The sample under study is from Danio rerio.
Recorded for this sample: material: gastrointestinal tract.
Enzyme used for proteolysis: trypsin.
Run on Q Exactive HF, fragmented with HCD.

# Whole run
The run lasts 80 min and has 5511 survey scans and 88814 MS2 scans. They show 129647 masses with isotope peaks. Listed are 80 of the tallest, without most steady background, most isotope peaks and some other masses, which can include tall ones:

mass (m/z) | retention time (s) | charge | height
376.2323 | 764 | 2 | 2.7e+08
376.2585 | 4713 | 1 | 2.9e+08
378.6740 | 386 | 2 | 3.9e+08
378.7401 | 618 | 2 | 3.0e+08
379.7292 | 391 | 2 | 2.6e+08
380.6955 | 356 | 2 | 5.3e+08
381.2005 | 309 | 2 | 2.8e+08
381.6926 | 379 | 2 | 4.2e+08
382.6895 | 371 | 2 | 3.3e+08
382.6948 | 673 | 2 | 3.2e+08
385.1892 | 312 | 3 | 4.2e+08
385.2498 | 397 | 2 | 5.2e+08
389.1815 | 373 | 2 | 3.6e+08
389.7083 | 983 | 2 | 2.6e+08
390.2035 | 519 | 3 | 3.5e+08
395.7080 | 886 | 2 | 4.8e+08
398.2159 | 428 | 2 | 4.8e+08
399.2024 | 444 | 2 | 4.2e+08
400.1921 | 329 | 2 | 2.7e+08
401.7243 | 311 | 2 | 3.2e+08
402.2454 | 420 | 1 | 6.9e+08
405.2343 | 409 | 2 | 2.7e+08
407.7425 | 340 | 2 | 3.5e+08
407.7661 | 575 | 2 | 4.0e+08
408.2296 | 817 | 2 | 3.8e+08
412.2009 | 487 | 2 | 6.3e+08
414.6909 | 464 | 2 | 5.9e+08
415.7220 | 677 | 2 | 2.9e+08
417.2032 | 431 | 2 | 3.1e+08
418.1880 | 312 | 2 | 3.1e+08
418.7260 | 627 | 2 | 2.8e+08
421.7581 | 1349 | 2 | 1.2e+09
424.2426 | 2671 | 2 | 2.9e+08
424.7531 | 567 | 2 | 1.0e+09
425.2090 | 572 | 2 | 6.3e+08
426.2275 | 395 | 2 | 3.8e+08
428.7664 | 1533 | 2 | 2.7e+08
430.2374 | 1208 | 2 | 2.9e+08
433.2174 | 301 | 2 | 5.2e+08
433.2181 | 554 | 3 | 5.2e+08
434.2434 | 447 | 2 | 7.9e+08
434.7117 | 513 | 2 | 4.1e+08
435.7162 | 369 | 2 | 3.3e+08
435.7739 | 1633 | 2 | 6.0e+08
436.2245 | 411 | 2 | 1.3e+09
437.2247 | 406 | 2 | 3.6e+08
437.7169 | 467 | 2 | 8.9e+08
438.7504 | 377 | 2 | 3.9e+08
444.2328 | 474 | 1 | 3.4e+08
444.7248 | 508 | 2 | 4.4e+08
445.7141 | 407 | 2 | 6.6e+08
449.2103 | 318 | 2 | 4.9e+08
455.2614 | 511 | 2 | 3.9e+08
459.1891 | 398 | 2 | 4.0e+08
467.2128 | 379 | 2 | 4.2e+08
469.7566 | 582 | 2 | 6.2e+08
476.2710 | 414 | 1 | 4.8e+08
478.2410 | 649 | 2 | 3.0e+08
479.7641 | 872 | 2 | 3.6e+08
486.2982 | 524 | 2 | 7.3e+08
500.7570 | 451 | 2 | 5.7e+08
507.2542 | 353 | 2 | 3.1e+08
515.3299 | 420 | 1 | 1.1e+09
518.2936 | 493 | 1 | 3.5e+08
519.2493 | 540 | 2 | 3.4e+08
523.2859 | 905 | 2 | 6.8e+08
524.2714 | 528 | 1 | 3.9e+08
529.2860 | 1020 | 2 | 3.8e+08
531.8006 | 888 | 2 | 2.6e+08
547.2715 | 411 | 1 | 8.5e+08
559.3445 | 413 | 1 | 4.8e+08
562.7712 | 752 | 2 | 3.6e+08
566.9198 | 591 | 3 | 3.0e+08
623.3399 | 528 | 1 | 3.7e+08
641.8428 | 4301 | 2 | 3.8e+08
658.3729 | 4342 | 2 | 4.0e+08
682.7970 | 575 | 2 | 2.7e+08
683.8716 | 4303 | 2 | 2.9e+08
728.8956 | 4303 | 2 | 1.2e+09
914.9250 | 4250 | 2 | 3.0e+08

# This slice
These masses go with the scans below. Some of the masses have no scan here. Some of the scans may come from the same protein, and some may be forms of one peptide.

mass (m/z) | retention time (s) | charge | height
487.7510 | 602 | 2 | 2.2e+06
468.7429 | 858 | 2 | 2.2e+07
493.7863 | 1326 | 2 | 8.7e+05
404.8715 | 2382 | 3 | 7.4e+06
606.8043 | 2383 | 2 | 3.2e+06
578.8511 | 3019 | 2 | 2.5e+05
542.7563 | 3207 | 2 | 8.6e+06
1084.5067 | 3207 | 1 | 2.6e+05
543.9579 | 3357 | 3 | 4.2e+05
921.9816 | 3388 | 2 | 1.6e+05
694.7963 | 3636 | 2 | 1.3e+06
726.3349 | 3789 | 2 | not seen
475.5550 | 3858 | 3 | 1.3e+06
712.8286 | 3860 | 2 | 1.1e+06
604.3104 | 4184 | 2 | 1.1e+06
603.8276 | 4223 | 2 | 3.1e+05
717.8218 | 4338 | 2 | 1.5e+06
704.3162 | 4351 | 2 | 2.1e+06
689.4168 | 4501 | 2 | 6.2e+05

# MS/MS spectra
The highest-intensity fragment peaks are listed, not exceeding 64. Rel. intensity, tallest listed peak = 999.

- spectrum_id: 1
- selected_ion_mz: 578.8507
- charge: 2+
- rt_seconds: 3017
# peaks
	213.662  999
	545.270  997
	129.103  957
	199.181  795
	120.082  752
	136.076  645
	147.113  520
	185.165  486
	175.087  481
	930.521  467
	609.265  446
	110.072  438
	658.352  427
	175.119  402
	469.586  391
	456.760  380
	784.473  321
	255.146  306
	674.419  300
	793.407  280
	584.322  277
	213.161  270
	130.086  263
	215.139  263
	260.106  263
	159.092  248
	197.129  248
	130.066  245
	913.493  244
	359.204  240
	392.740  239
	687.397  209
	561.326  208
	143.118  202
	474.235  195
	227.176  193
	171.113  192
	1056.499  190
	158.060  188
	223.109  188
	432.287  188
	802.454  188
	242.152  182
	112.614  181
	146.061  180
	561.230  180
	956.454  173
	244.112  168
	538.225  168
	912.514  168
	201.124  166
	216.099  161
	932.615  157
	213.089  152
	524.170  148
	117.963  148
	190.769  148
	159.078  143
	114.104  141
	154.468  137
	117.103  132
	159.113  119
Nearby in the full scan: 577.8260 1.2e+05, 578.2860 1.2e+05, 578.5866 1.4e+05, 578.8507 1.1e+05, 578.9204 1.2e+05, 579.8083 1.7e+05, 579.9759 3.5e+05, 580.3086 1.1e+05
Proposed sequence: LLQQIETIAK
Match probability: 0.99
Protein: Collagen, type XXVIII, alpha 1b isoform X1 (col28a1b, A0AC58HF37)
Ions assigned: 129.103: y1-H2O, 130.086: y1-NH3, 147.113: y1, 199.181: a2, 201.124: y2-NH3, 227.176: b2, 432.287: y4, 456.760: y8-H2O 2+, 561.326: y5, 674.419: y6, 802.454: y7, 912.514: y8-H2O, 913.493: y8-NH3, 930.521: y8

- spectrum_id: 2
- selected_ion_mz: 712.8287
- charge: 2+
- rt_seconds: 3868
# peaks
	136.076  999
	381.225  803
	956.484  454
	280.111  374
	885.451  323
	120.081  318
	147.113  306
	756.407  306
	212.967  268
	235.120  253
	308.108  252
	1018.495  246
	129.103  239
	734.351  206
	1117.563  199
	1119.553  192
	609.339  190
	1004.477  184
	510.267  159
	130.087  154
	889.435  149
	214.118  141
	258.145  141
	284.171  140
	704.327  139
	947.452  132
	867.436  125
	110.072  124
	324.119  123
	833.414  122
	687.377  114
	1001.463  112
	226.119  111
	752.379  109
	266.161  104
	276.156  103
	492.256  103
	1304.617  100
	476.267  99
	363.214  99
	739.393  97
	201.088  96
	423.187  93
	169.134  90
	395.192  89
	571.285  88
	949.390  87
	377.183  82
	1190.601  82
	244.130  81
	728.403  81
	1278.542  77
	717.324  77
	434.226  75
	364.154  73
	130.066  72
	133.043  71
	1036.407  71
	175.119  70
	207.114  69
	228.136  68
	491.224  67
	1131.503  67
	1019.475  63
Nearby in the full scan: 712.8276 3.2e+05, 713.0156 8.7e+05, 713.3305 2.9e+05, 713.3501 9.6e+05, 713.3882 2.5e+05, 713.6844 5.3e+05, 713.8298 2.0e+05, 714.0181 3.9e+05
Proposed sequence: C(cam)FLDHFESLEK
Match probability: 0.99
Protein: a variant or close relative of glutathione transferase (gstm.2, A8KBR8)
Ions assigned: 110.072: imm. H, 120.081: imm. F, 129.103: y1-H2O, 130.087: y1-NH3, 133.043: a1, 147.113: y1, 258.145: y2-H2O, 276.156: y2, 280.111: a2, 308.108: b2, 364.154: int FES, 476.267: y4, 704.327: parent-NH3 2+, 752.379: y6, 889.435: y7, 949.390: b7, 1004.477: y8, 1036.407: b8, 1117.563: y9, 1131.503: b9-H2O, 1278.542: b10
Likely co-fragmented peptide: DKNVNYVNAYAEFVEPHK, charge 3, m/z 713.02; its peaks: 244.130: b2, 284.171: y2, 381.225: y3, 510.267: y4, 571.285: b5, 609.339: y5, 734.351: b6, 756.407: y6, 833.414: b7, 885.451: y7, 947.452: b8, 956.484: y8, 1018.495: b9, 1119.553: y9

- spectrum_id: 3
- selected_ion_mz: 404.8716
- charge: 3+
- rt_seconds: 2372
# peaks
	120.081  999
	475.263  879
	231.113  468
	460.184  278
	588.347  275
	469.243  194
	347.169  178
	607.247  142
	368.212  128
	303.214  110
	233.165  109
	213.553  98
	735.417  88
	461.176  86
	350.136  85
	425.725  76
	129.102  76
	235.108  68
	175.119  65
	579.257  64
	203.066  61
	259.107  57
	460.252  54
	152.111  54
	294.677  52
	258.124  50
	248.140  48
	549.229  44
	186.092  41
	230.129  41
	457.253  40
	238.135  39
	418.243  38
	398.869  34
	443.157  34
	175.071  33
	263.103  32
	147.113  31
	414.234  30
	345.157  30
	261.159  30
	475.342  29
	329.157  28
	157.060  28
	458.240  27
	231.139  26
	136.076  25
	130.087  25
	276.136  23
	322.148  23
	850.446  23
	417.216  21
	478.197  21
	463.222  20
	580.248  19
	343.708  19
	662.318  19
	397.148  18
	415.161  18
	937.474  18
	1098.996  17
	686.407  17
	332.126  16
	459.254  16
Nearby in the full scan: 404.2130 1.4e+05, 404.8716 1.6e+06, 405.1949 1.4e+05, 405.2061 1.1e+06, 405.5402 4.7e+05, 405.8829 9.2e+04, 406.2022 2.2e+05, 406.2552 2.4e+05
Proposed sequence: QFSDFLGDRK
Match probability: 0.99
Protein: glutathione transferase (gstm.2, A8KBR8)
Ions assigned: 120.081: imm. F, 129.102: y1-H2O, 130.087: y1-NH3, 147.113: y1, 152.111: y2 2+, 175.071: int SD-CO, 203.066: int SD, 233.165: int FL-CO, 235.108: int FS, 238.135: y4 2+, 248.140: a2, 258.124: b2-H2O, 259.107: b2-NH3, 261.159: int FL, 263.103: int DF, 276.136: b2, 294.677: y5 2+, 303.214: y2, 329.157: int GDR, 332.126: int FSD-H2O, 345.157: b3-H2O, 350.136: int FSD, 368.212: y6 2+, 398.869: parent-H2O 3+, 417.216: y7-NH3 2+, 418.243: y3, 425.725: y7 2+, 457.253: y4-H2O, 458.240: y4-NH3, 460.184: b4-H2O, 463.222: int SDFL, 469.243: y8 2+, 475.263: y4, 478.197: b4, 588.347: y5, 607.247: b5-H2O, 735.417: y6, 850.446: y7, 937.474: y8

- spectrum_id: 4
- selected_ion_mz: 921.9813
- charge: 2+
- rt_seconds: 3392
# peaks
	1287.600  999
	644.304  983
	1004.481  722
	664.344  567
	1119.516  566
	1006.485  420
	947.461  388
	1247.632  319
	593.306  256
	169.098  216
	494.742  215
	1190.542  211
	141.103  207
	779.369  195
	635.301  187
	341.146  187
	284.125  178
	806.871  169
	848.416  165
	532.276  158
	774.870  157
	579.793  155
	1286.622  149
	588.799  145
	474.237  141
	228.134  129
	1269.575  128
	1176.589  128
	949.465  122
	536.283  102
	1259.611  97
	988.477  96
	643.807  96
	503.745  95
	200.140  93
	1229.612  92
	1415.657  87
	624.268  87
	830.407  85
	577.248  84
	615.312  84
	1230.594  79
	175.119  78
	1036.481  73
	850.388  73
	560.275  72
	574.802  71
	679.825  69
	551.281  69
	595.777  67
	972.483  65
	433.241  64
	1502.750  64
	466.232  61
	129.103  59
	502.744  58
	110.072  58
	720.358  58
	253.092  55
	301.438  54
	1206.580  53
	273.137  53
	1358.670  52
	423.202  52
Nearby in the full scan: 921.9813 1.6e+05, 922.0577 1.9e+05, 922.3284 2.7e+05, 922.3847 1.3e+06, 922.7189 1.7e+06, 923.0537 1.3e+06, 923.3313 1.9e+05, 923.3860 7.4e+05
Proposed sequence: NILGSVGIEADDERLNK
Match probability: 0.90
Protein: Large ribosomal subunit protein P2 (rplp2a, Q6PBJ9)
Ions assigned: 129.103: y1-H2O, 200.140: a2, 228.134: b2, 1259.611: y11, 1358.670: y12, 1502.750: y14

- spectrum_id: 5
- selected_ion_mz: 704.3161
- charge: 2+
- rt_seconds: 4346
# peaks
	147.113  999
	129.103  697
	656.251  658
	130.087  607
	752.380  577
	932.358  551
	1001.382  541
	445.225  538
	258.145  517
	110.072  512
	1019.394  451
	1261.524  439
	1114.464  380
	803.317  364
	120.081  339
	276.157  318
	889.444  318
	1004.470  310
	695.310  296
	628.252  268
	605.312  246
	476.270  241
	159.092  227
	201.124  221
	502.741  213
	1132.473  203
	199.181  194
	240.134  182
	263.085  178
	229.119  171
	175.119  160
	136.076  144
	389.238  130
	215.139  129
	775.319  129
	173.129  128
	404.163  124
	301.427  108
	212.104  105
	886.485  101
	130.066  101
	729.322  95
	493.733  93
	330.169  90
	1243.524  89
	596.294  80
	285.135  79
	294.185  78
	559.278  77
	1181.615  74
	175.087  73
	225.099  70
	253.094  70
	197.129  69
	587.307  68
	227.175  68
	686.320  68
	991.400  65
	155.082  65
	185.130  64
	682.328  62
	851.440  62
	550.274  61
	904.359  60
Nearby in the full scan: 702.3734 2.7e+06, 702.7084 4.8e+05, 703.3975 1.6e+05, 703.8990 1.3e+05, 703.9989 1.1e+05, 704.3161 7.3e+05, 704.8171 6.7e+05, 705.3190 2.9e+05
Compared with scan 2, the neutral mass is about 17.03 Da lighter. Recurring here: that scan's y1, y2, y4, y6, y7 and y8. Moved by the same mass: that scan's b7 to 932.358, b8 to 1019.394, b10 to 1261.524.
Proposed sequence: C(pyrocam)FLDHFESLEK
Match probability: 0.75
Protein: a variant or close relative of glutathione transferase (gstm.2, A8KBR8), if the peptide is right
Ions assigned: 110.072: imm. H, 120.081: imm. F, 129.103: y1-H2O, 130.087: y1-NH3, 147.113: y1, 173.129: int SL-CO, 201.124: int SL, 225.099: int DH-CO, 229.119: int LD, 253.094: int DH, 258.145: y2-H2O, 263.085: a2, 276.157: y2, 285.135: int HF, 389.238: y3, 404.163: b3, 445.225: y7 2+, 476.270: y4, 493.733: y8-H2O 2+, 502.741: y8 2+, 550.274: y9-H2O 2+, 559.278: y9 2+, 587.307: y5-H2O, 605.312: y5, 628.252: a5, 656.251: b5, 695.310: parent-H2O 2+, 752.380: y6, 775.319: a6, 803.317: b6, 889.444: y7, 932.358: b7, 991.400: a8, 1001.382: b8-H2O, 1004.470: y8, 1019.394: b8, 1114.464: b9-H2O, 1132.473: b9, 1243.524: b10-H2O, 1261.524: b10

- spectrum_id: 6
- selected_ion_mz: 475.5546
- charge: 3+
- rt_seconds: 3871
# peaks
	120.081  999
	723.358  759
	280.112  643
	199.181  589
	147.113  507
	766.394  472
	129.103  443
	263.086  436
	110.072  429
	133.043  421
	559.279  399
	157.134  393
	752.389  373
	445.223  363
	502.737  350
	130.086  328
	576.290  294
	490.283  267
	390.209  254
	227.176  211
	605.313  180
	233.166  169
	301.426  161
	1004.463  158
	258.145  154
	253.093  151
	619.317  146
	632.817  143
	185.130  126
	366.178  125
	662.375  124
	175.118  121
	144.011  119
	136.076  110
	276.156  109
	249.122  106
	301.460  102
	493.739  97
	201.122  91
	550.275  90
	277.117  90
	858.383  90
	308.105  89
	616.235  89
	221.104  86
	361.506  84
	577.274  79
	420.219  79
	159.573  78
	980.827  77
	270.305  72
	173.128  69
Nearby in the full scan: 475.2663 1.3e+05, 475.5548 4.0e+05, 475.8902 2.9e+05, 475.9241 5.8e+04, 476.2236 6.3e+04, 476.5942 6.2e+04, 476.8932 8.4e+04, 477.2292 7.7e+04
The same neutral mass as scan 2, in a different charge state and at about the same time. The peaks in common include that scan's b2, y1, y2, y6 and y8.
Proposed sequence: C(cam)FLDHFESLEK
Match probability: 0.99
Protein: a variant or close relative of glutathione transferase (gstm.2, A8KBR8)
Ions assigned: 110.072: imm. H, 120.081: imm. F, 129.103: y1-H2O, 130.086: y1-NH3, 133.043: a1, 147.113: y1, 173.128: int SL-CO, 201.122: int SL, 249.122: int FE-CO, 253.093: int DH, 258.145: y2-H2O, 276.156: y2, 277.117: int FE, 280.112: a2, 308.105: b2, 366.178: int LDH, 445.223: y7 2+, 493.739: y8-H2O 2+, 502.737: y8 2+, 550.275: y9-H2O 2+, 559.279: y9 2+, 605.313: y5, 632.817: y10 2+, 752.389: y6, 1004.463: y8

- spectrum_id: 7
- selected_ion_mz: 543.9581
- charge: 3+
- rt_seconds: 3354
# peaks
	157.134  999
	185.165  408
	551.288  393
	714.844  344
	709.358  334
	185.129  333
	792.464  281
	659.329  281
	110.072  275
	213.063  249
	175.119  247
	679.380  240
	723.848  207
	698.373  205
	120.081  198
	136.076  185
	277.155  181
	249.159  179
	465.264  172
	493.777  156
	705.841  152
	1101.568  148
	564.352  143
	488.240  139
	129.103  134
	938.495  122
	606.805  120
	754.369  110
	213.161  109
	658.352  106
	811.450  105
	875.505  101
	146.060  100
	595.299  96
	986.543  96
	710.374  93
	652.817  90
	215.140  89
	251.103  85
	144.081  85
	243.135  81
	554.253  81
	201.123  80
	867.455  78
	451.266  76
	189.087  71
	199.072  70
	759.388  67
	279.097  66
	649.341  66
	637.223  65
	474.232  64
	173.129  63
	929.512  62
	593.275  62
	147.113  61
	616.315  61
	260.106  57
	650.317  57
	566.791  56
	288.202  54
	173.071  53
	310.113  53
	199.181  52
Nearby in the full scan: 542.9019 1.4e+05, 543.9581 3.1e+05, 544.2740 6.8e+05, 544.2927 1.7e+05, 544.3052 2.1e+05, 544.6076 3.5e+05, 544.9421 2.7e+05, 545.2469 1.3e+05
Proposed sequence: LVIDGH(cam)AITVYSER
Match probability: 0.70
Protein: Glyceraldehyde-3-phosphate dehydrogenase (gapdh, Q5XJ10), if the peptide is right
Ions assigned: 110.072: imm. H, 136.076: imm. Y, 175.119: y1, 185.165: a2, 213.161: b2, 554.253: y4, 566.791: y9 2+, 595.299: y10 2+, 652.817: y11 2+, 709.358: y12 2+, 754.369: y6, 867.455: y7, 938.495: y8

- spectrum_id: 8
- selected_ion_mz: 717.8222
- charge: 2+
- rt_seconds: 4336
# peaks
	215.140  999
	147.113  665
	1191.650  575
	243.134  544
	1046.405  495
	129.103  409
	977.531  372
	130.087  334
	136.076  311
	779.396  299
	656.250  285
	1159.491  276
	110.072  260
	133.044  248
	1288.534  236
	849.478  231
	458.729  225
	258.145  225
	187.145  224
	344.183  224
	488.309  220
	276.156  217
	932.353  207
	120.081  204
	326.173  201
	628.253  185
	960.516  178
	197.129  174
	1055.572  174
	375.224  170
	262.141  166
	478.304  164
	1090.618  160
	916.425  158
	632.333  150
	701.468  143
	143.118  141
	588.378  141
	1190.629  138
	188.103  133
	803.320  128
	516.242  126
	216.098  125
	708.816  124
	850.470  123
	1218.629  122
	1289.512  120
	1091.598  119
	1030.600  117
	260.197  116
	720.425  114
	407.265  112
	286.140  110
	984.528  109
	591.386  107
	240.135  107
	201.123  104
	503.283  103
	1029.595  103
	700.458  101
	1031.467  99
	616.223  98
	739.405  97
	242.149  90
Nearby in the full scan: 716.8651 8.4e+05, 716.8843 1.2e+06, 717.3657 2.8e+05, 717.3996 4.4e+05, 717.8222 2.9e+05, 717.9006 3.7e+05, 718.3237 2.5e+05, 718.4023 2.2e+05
Proposed sequence: C(pyrocam)FLDHFENLEK
Match probability: 0.70
Protein: glutathione transferase (gstm.2, A8KBR8), if the peptide is right
Ions assigned: 110.072: imm. H, 120.081: imm. F, 129.103: y1-H2O, 130.087: y1-NH3, 147.113: y1, 258.145: y2-H2O, 276.156: y2, 458.729: y7 2+, 503.283: y4, 516.242: y8 2+, 628.253: a5, 656.250: b5, 708.816: parent-H2O 2+, 779.396: y6, 803.320: b6, 1046.405: b8, 1159.491: b9, 1288.534: b10

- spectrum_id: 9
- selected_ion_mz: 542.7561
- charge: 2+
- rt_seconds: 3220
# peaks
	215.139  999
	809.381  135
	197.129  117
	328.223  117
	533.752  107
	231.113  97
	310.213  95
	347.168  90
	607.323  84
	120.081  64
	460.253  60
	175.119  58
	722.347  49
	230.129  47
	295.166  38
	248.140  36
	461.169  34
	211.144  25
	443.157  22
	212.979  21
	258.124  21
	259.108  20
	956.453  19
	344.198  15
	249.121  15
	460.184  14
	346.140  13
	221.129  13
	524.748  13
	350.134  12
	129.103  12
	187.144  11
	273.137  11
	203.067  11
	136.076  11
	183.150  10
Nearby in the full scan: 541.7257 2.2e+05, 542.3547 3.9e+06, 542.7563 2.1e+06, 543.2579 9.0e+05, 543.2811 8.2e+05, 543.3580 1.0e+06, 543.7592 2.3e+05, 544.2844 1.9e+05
Against scan 3, the neutral mass is about 128.10 Da lighter. Moved by the same mass: scan 3's y2 to 175.119 (y1 here), y4 to 347.168 (y3 here), y5 to 460.253 (y4 here), y6 to 607.323 (y5 here), y7 to 722.347 (y6 here).
Proposed sequence: QFSDFLGDR
Match probability: 0.99
Protein: glutathione transferase (gstm.2, A8KBR8)
Ions assigned: 120.081: imm. F, 175.119: y1, 248.140: a2, 258.124: b2-H2O, 259.108: b2-NH3, 346.140: b3-NH3, 347.168: y3, 350.134: int FSD, 460.184: b4-H2O, 460.253: y4, 461.169: b4-NH3, 533.752: parent-H2O 2+, 607.323: y5, 722.347: y6, 809.381: y7, 956.453: y8

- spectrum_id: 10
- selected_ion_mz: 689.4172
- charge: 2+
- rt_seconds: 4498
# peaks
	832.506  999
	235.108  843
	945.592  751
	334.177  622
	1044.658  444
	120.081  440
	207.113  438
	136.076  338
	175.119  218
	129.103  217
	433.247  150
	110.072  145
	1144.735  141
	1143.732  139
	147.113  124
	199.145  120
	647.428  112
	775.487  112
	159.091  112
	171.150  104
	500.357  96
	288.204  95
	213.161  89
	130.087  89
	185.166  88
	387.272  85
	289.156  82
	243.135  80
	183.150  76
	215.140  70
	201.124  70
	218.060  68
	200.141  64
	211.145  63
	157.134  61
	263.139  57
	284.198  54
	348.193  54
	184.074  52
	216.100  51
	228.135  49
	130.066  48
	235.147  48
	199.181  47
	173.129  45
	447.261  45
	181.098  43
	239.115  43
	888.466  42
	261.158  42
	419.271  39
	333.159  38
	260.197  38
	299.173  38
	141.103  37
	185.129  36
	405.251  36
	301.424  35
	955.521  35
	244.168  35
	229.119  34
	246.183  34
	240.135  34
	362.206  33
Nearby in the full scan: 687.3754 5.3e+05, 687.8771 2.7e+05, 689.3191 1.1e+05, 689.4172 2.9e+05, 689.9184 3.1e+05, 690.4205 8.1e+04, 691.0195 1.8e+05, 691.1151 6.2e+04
Proposed sequence: AYVVLGQFLVLR
Match probability: 0.99
Protein: Barrier-to-autointegration factor (banf1, Q6P026)
Ions assigned: 120.081: imm. F, 136.076: imm. Y, 171.150: int VV-CO, 175.119: y1, 185.166: int VL-CO, 199.145: int VV, 207.113: a2, 213.161: int VL, 235.108: b2, 235.147: int YV-CO, 261.158: int FL, 263.139: int YV, 288.204: y2, 299.173: int LGQ, 333.159: int GQF, 334.177: b3, 362.206: int YVV, 387.272: y3, 405.251: a4, 433.247: b4, 500.357: y4, 647.428: y5, 775.487: y6, 832.506: y7, 945.592: y8, 1044.658: y9, 1143.732: y10, 1144.735: y10 iso1

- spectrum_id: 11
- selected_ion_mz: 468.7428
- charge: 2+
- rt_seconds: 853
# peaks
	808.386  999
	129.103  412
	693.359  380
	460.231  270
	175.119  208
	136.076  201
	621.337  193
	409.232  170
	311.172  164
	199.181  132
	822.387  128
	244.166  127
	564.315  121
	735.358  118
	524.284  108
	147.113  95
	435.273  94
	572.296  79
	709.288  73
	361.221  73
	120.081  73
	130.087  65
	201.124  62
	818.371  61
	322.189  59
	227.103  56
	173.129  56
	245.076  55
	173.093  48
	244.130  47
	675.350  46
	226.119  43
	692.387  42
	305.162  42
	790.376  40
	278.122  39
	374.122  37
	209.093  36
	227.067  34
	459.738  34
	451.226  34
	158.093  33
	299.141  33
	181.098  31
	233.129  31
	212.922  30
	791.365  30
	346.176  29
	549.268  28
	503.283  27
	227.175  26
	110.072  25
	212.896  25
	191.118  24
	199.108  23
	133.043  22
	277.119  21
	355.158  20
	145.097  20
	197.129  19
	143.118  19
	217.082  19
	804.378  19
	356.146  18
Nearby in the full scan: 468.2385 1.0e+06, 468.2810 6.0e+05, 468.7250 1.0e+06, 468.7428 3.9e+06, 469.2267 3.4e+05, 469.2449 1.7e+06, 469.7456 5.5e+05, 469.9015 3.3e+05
Proposed sequence: KDEELFR
Match probability: 0.99
Protein: Barrier-to-autointegration factor (banf1, Q6P026)
Ions assigned: 120.081: imm. F, 158.093: y1-NH3, 175.119: y1, 217.082: int DE-CO, 226.119: b2-H2O, 227.067: int DE-H2O, 227.103: b2-NH3, 244.130: b2, 245.076: int DE, 305.162: y2-NH3, 322.189: y2, 355.158: b3-H2O, 356.146: b3-NH3, 374.122: int DEE, 435.273: y3, 459.738: parent-H2O 2+, 460.231: parent-NH3 2+, 564.315: y4, 675.350: y5-H2O, 693.359: y5, 790.376: y6-H2O, 791.365: y6-NH3, 808.386: y6

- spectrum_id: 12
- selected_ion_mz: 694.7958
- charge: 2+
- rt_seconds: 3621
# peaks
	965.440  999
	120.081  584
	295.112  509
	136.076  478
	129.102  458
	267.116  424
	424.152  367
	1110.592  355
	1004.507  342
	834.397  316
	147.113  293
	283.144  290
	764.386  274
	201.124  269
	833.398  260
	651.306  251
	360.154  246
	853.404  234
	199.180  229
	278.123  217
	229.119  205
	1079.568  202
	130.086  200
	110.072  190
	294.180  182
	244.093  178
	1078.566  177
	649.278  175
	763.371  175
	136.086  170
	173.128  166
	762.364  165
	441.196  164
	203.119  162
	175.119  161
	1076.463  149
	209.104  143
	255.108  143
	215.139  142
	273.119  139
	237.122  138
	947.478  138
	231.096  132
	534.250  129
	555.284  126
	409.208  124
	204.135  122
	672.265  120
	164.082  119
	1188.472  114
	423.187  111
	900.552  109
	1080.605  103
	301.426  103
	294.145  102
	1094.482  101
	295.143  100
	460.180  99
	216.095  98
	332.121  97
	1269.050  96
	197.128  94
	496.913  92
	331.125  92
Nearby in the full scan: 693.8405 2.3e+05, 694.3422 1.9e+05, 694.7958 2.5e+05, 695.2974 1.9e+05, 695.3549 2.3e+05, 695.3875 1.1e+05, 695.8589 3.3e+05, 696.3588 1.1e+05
Proposed sequence: M(ox)FEPAC(cam)LDDFK
Match probability: 0.99
Protein: glutathione transferase (gstm.2, A8KBR8)
Ions assigned: 120.081: imm. F, 129.102: y1-H2O, 130.086: y1-NH3, 147.113: y1, 267.116: a2, 294.180: y2, 295.112: b2, 360.154: b3-CH4SO, 409.208: y3, 424.152: b3, 672.265: int PAC(cam)LDD, 965.440: y8, 1076.463: y9-H2O, 1094.482: y9

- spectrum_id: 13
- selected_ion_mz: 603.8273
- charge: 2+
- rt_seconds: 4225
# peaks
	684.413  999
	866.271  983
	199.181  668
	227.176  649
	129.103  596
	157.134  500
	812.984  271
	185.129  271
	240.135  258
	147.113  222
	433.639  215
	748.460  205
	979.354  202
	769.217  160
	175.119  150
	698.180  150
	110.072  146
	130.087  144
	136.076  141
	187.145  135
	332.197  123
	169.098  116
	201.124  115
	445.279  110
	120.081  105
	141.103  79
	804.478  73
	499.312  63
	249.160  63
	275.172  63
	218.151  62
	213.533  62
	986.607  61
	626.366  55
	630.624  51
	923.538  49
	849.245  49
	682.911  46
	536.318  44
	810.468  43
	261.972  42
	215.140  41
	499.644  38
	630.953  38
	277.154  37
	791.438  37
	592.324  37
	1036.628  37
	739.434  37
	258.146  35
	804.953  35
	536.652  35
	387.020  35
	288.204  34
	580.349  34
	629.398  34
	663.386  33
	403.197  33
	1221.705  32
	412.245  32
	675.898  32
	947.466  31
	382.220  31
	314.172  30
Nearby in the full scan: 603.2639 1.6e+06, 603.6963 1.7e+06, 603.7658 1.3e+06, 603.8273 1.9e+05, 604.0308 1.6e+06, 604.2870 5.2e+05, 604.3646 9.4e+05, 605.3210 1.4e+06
Proposed sequence: unknown

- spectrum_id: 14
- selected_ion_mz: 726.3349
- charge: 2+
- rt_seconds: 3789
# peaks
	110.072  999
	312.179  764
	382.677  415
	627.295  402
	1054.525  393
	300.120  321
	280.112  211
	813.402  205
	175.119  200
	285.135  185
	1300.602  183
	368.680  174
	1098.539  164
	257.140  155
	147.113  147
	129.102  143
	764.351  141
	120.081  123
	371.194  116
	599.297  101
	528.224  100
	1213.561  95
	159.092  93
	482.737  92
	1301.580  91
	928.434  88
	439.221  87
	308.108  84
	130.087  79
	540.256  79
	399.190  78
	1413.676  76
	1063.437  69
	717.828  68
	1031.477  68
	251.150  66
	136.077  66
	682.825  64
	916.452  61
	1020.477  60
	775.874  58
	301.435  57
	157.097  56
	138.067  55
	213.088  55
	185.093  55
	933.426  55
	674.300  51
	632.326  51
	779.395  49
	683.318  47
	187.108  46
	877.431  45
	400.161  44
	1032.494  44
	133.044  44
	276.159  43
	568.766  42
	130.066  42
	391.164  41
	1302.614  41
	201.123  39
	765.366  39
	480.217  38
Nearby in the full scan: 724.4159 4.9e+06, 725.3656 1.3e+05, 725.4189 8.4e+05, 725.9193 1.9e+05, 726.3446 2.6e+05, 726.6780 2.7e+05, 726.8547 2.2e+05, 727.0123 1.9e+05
Proposed sequence: C(cam)FLDHFENLEK
Match probability: 0.99
Protein: glutathione transferase (gstm.2, A8KBR8)
Ions assigned: 110.072: imm. H, 120.081: imm. F, 129.102: y1-H2O, 130.087: y1-NH3, 133.044: a1, 147.113: y1, 276.159: y2, 280.112: a2, 308.108: b2, 391.164: int FEN, 632.326: y5, 717.828: parent-NH3 2+, 779.395: y6, 916.452: y7, 1031.477: y8, 1063.437: b8
Likely co-fragmented peptide: HFDQVHLSNGLDWSLDHR, charge 3, m/z 726.02; its peaks: 175.119: y1, 285.135: b2, 312.179: y2, 400.161: b3, 528.224: b4, 764.351: b6, 813.402: y6, 877.431: b7, 928.434: y7, 1098.539: y9

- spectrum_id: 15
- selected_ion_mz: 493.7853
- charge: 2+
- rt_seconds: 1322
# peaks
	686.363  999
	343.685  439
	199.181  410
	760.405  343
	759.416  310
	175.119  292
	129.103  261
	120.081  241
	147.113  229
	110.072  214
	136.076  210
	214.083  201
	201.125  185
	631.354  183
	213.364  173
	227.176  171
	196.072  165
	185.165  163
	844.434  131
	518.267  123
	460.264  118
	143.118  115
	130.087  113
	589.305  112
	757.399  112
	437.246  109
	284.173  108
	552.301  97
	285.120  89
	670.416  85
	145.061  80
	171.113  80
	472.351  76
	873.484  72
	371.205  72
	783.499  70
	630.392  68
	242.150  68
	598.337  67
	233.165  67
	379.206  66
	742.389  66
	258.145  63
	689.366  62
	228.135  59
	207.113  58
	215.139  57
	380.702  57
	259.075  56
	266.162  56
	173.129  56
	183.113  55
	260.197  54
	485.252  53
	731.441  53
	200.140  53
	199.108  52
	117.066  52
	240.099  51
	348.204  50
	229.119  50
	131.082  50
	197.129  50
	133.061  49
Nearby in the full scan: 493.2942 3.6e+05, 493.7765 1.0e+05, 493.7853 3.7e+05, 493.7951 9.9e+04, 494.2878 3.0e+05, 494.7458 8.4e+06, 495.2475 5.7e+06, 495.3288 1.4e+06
Proposed sequence: LLAHYLEK
Match probability: 0.90
Competing matches: ILELNSAAR - 0.10
Different peptides fit this precursor.
Ions assigned (first sequence): 110.072: imm. H, 129.103: y1-H2O, 130.087: y1-NH3, 136.076: imm. Y, 147.113: y1, 199.181: a2, 227.176: b2, 258.145: y2-H2O, 380.702: y6 2+, 437.246: y7 2+, 485.252: int LAHY, 552.301: y4, 598.337: b5, 689.366: y5, 742.389: y6-H2O, 760.405: y6, 873.484: y7

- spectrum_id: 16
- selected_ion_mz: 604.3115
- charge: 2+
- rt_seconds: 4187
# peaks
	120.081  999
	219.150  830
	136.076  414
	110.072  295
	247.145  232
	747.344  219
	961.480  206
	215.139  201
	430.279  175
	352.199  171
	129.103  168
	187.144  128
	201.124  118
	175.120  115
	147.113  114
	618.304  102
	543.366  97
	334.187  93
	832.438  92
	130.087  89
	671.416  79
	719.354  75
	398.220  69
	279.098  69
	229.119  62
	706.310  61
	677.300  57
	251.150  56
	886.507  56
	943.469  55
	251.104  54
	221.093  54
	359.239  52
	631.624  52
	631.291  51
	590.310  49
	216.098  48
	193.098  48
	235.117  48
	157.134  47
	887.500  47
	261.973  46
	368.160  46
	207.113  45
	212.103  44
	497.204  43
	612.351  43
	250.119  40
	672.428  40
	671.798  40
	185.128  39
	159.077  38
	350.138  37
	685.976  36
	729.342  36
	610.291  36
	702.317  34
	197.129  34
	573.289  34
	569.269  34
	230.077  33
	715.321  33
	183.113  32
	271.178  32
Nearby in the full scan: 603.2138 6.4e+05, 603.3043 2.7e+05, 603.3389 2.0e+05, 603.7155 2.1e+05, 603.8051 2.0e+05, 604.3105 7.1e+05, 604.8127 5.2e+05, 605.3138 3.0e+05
Proposed sequence: FVEGYFIHPV
Match probability: 0.99
Protein: Amine oxidase (aoc1, A0JMP5)
Ions assigned: 110.072: imm. H, 120.081: imm. F, 136.076: imm. Y, 193.098: int GY-CO, 197.129: y2-H2O, 201.124: int VE-CO, 215.139: y2, 219.150: a2, 221.093: int GY, 229.119: int VE, 235.117: int HP, 247.145: b2, 251.150: int IH, 334.187: y3-H2O, 350.138: int EGY, 352.199: y3, 368.160: int GYF, 398.220: int FIH, 497.204: int EGYF, 612.351: y5, 832.438: y7, 943.469: y8-H2O, 961.480: y8

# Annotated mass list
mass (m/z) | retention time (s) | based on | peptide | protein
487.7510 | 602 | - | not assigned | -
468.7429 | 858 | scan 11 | KDEELFR | banf1
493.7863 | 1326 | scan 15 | LLAHYLEK | -
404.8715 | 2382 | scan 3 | QFSDFLGDRK | gstm.2
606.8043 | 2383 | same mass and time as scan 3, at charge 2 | QFSDFLGDRK | gstm.2
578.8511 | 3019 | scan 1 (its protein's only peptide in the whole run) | LLQQIETIAK | col28a1b (rests on one peptide)
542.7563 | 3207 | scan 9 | QFSDFLGDR | gstm.2
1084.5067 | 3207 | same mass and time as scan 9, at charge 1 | QFSDFLGDR | gstm.2
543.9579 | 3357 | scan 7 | LVIDGH(cam)AITVYSER (uncertain) | gapdh, if the peptide is right
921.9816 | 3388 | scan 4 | NILGSVGIEADDERLNK | rplp2a
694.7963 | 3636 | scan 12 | M(ox)FEPAC(cam)LDDFK | gstm.2
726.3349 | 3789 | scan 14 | C(cam)FLDHFENLEK | gstm.2
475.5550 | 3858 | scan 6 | C(cam)FLDHFESLEK | a variant or close relative of gstm.2
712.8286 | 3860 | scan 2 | C(cam)FLDHFESLEK | a variant or close relative of gstm.2
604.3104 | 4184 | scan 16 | FVEGYFIHPV | aoc1
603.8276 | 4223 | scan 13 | not assigned | -
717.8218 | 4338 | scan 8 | C(pyrocam)FLDHFENLEK (uncertain) | gstm.2, if the peptide is right
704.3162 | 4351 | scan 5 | C(pyrocam)FLDHFESLEK (uncertain) | a variant or close relative of gstm.2, if the peptide is right
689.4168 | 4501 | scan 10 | AYVVLGQFLVLR | banf1

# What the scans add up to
- Scans 2, 3, 6, 9, 12 and 14: 5 peptides of glutathione transferase (gstm.2, A8KBR8) or of its close relatives. Scans 5 and 8 may belong here too.
- Scans 10 and 11: 2 peptides of Barrier-to-autointegration factor (banf1, Q6P026). These scans cover residues 43-61 of its 90 residues.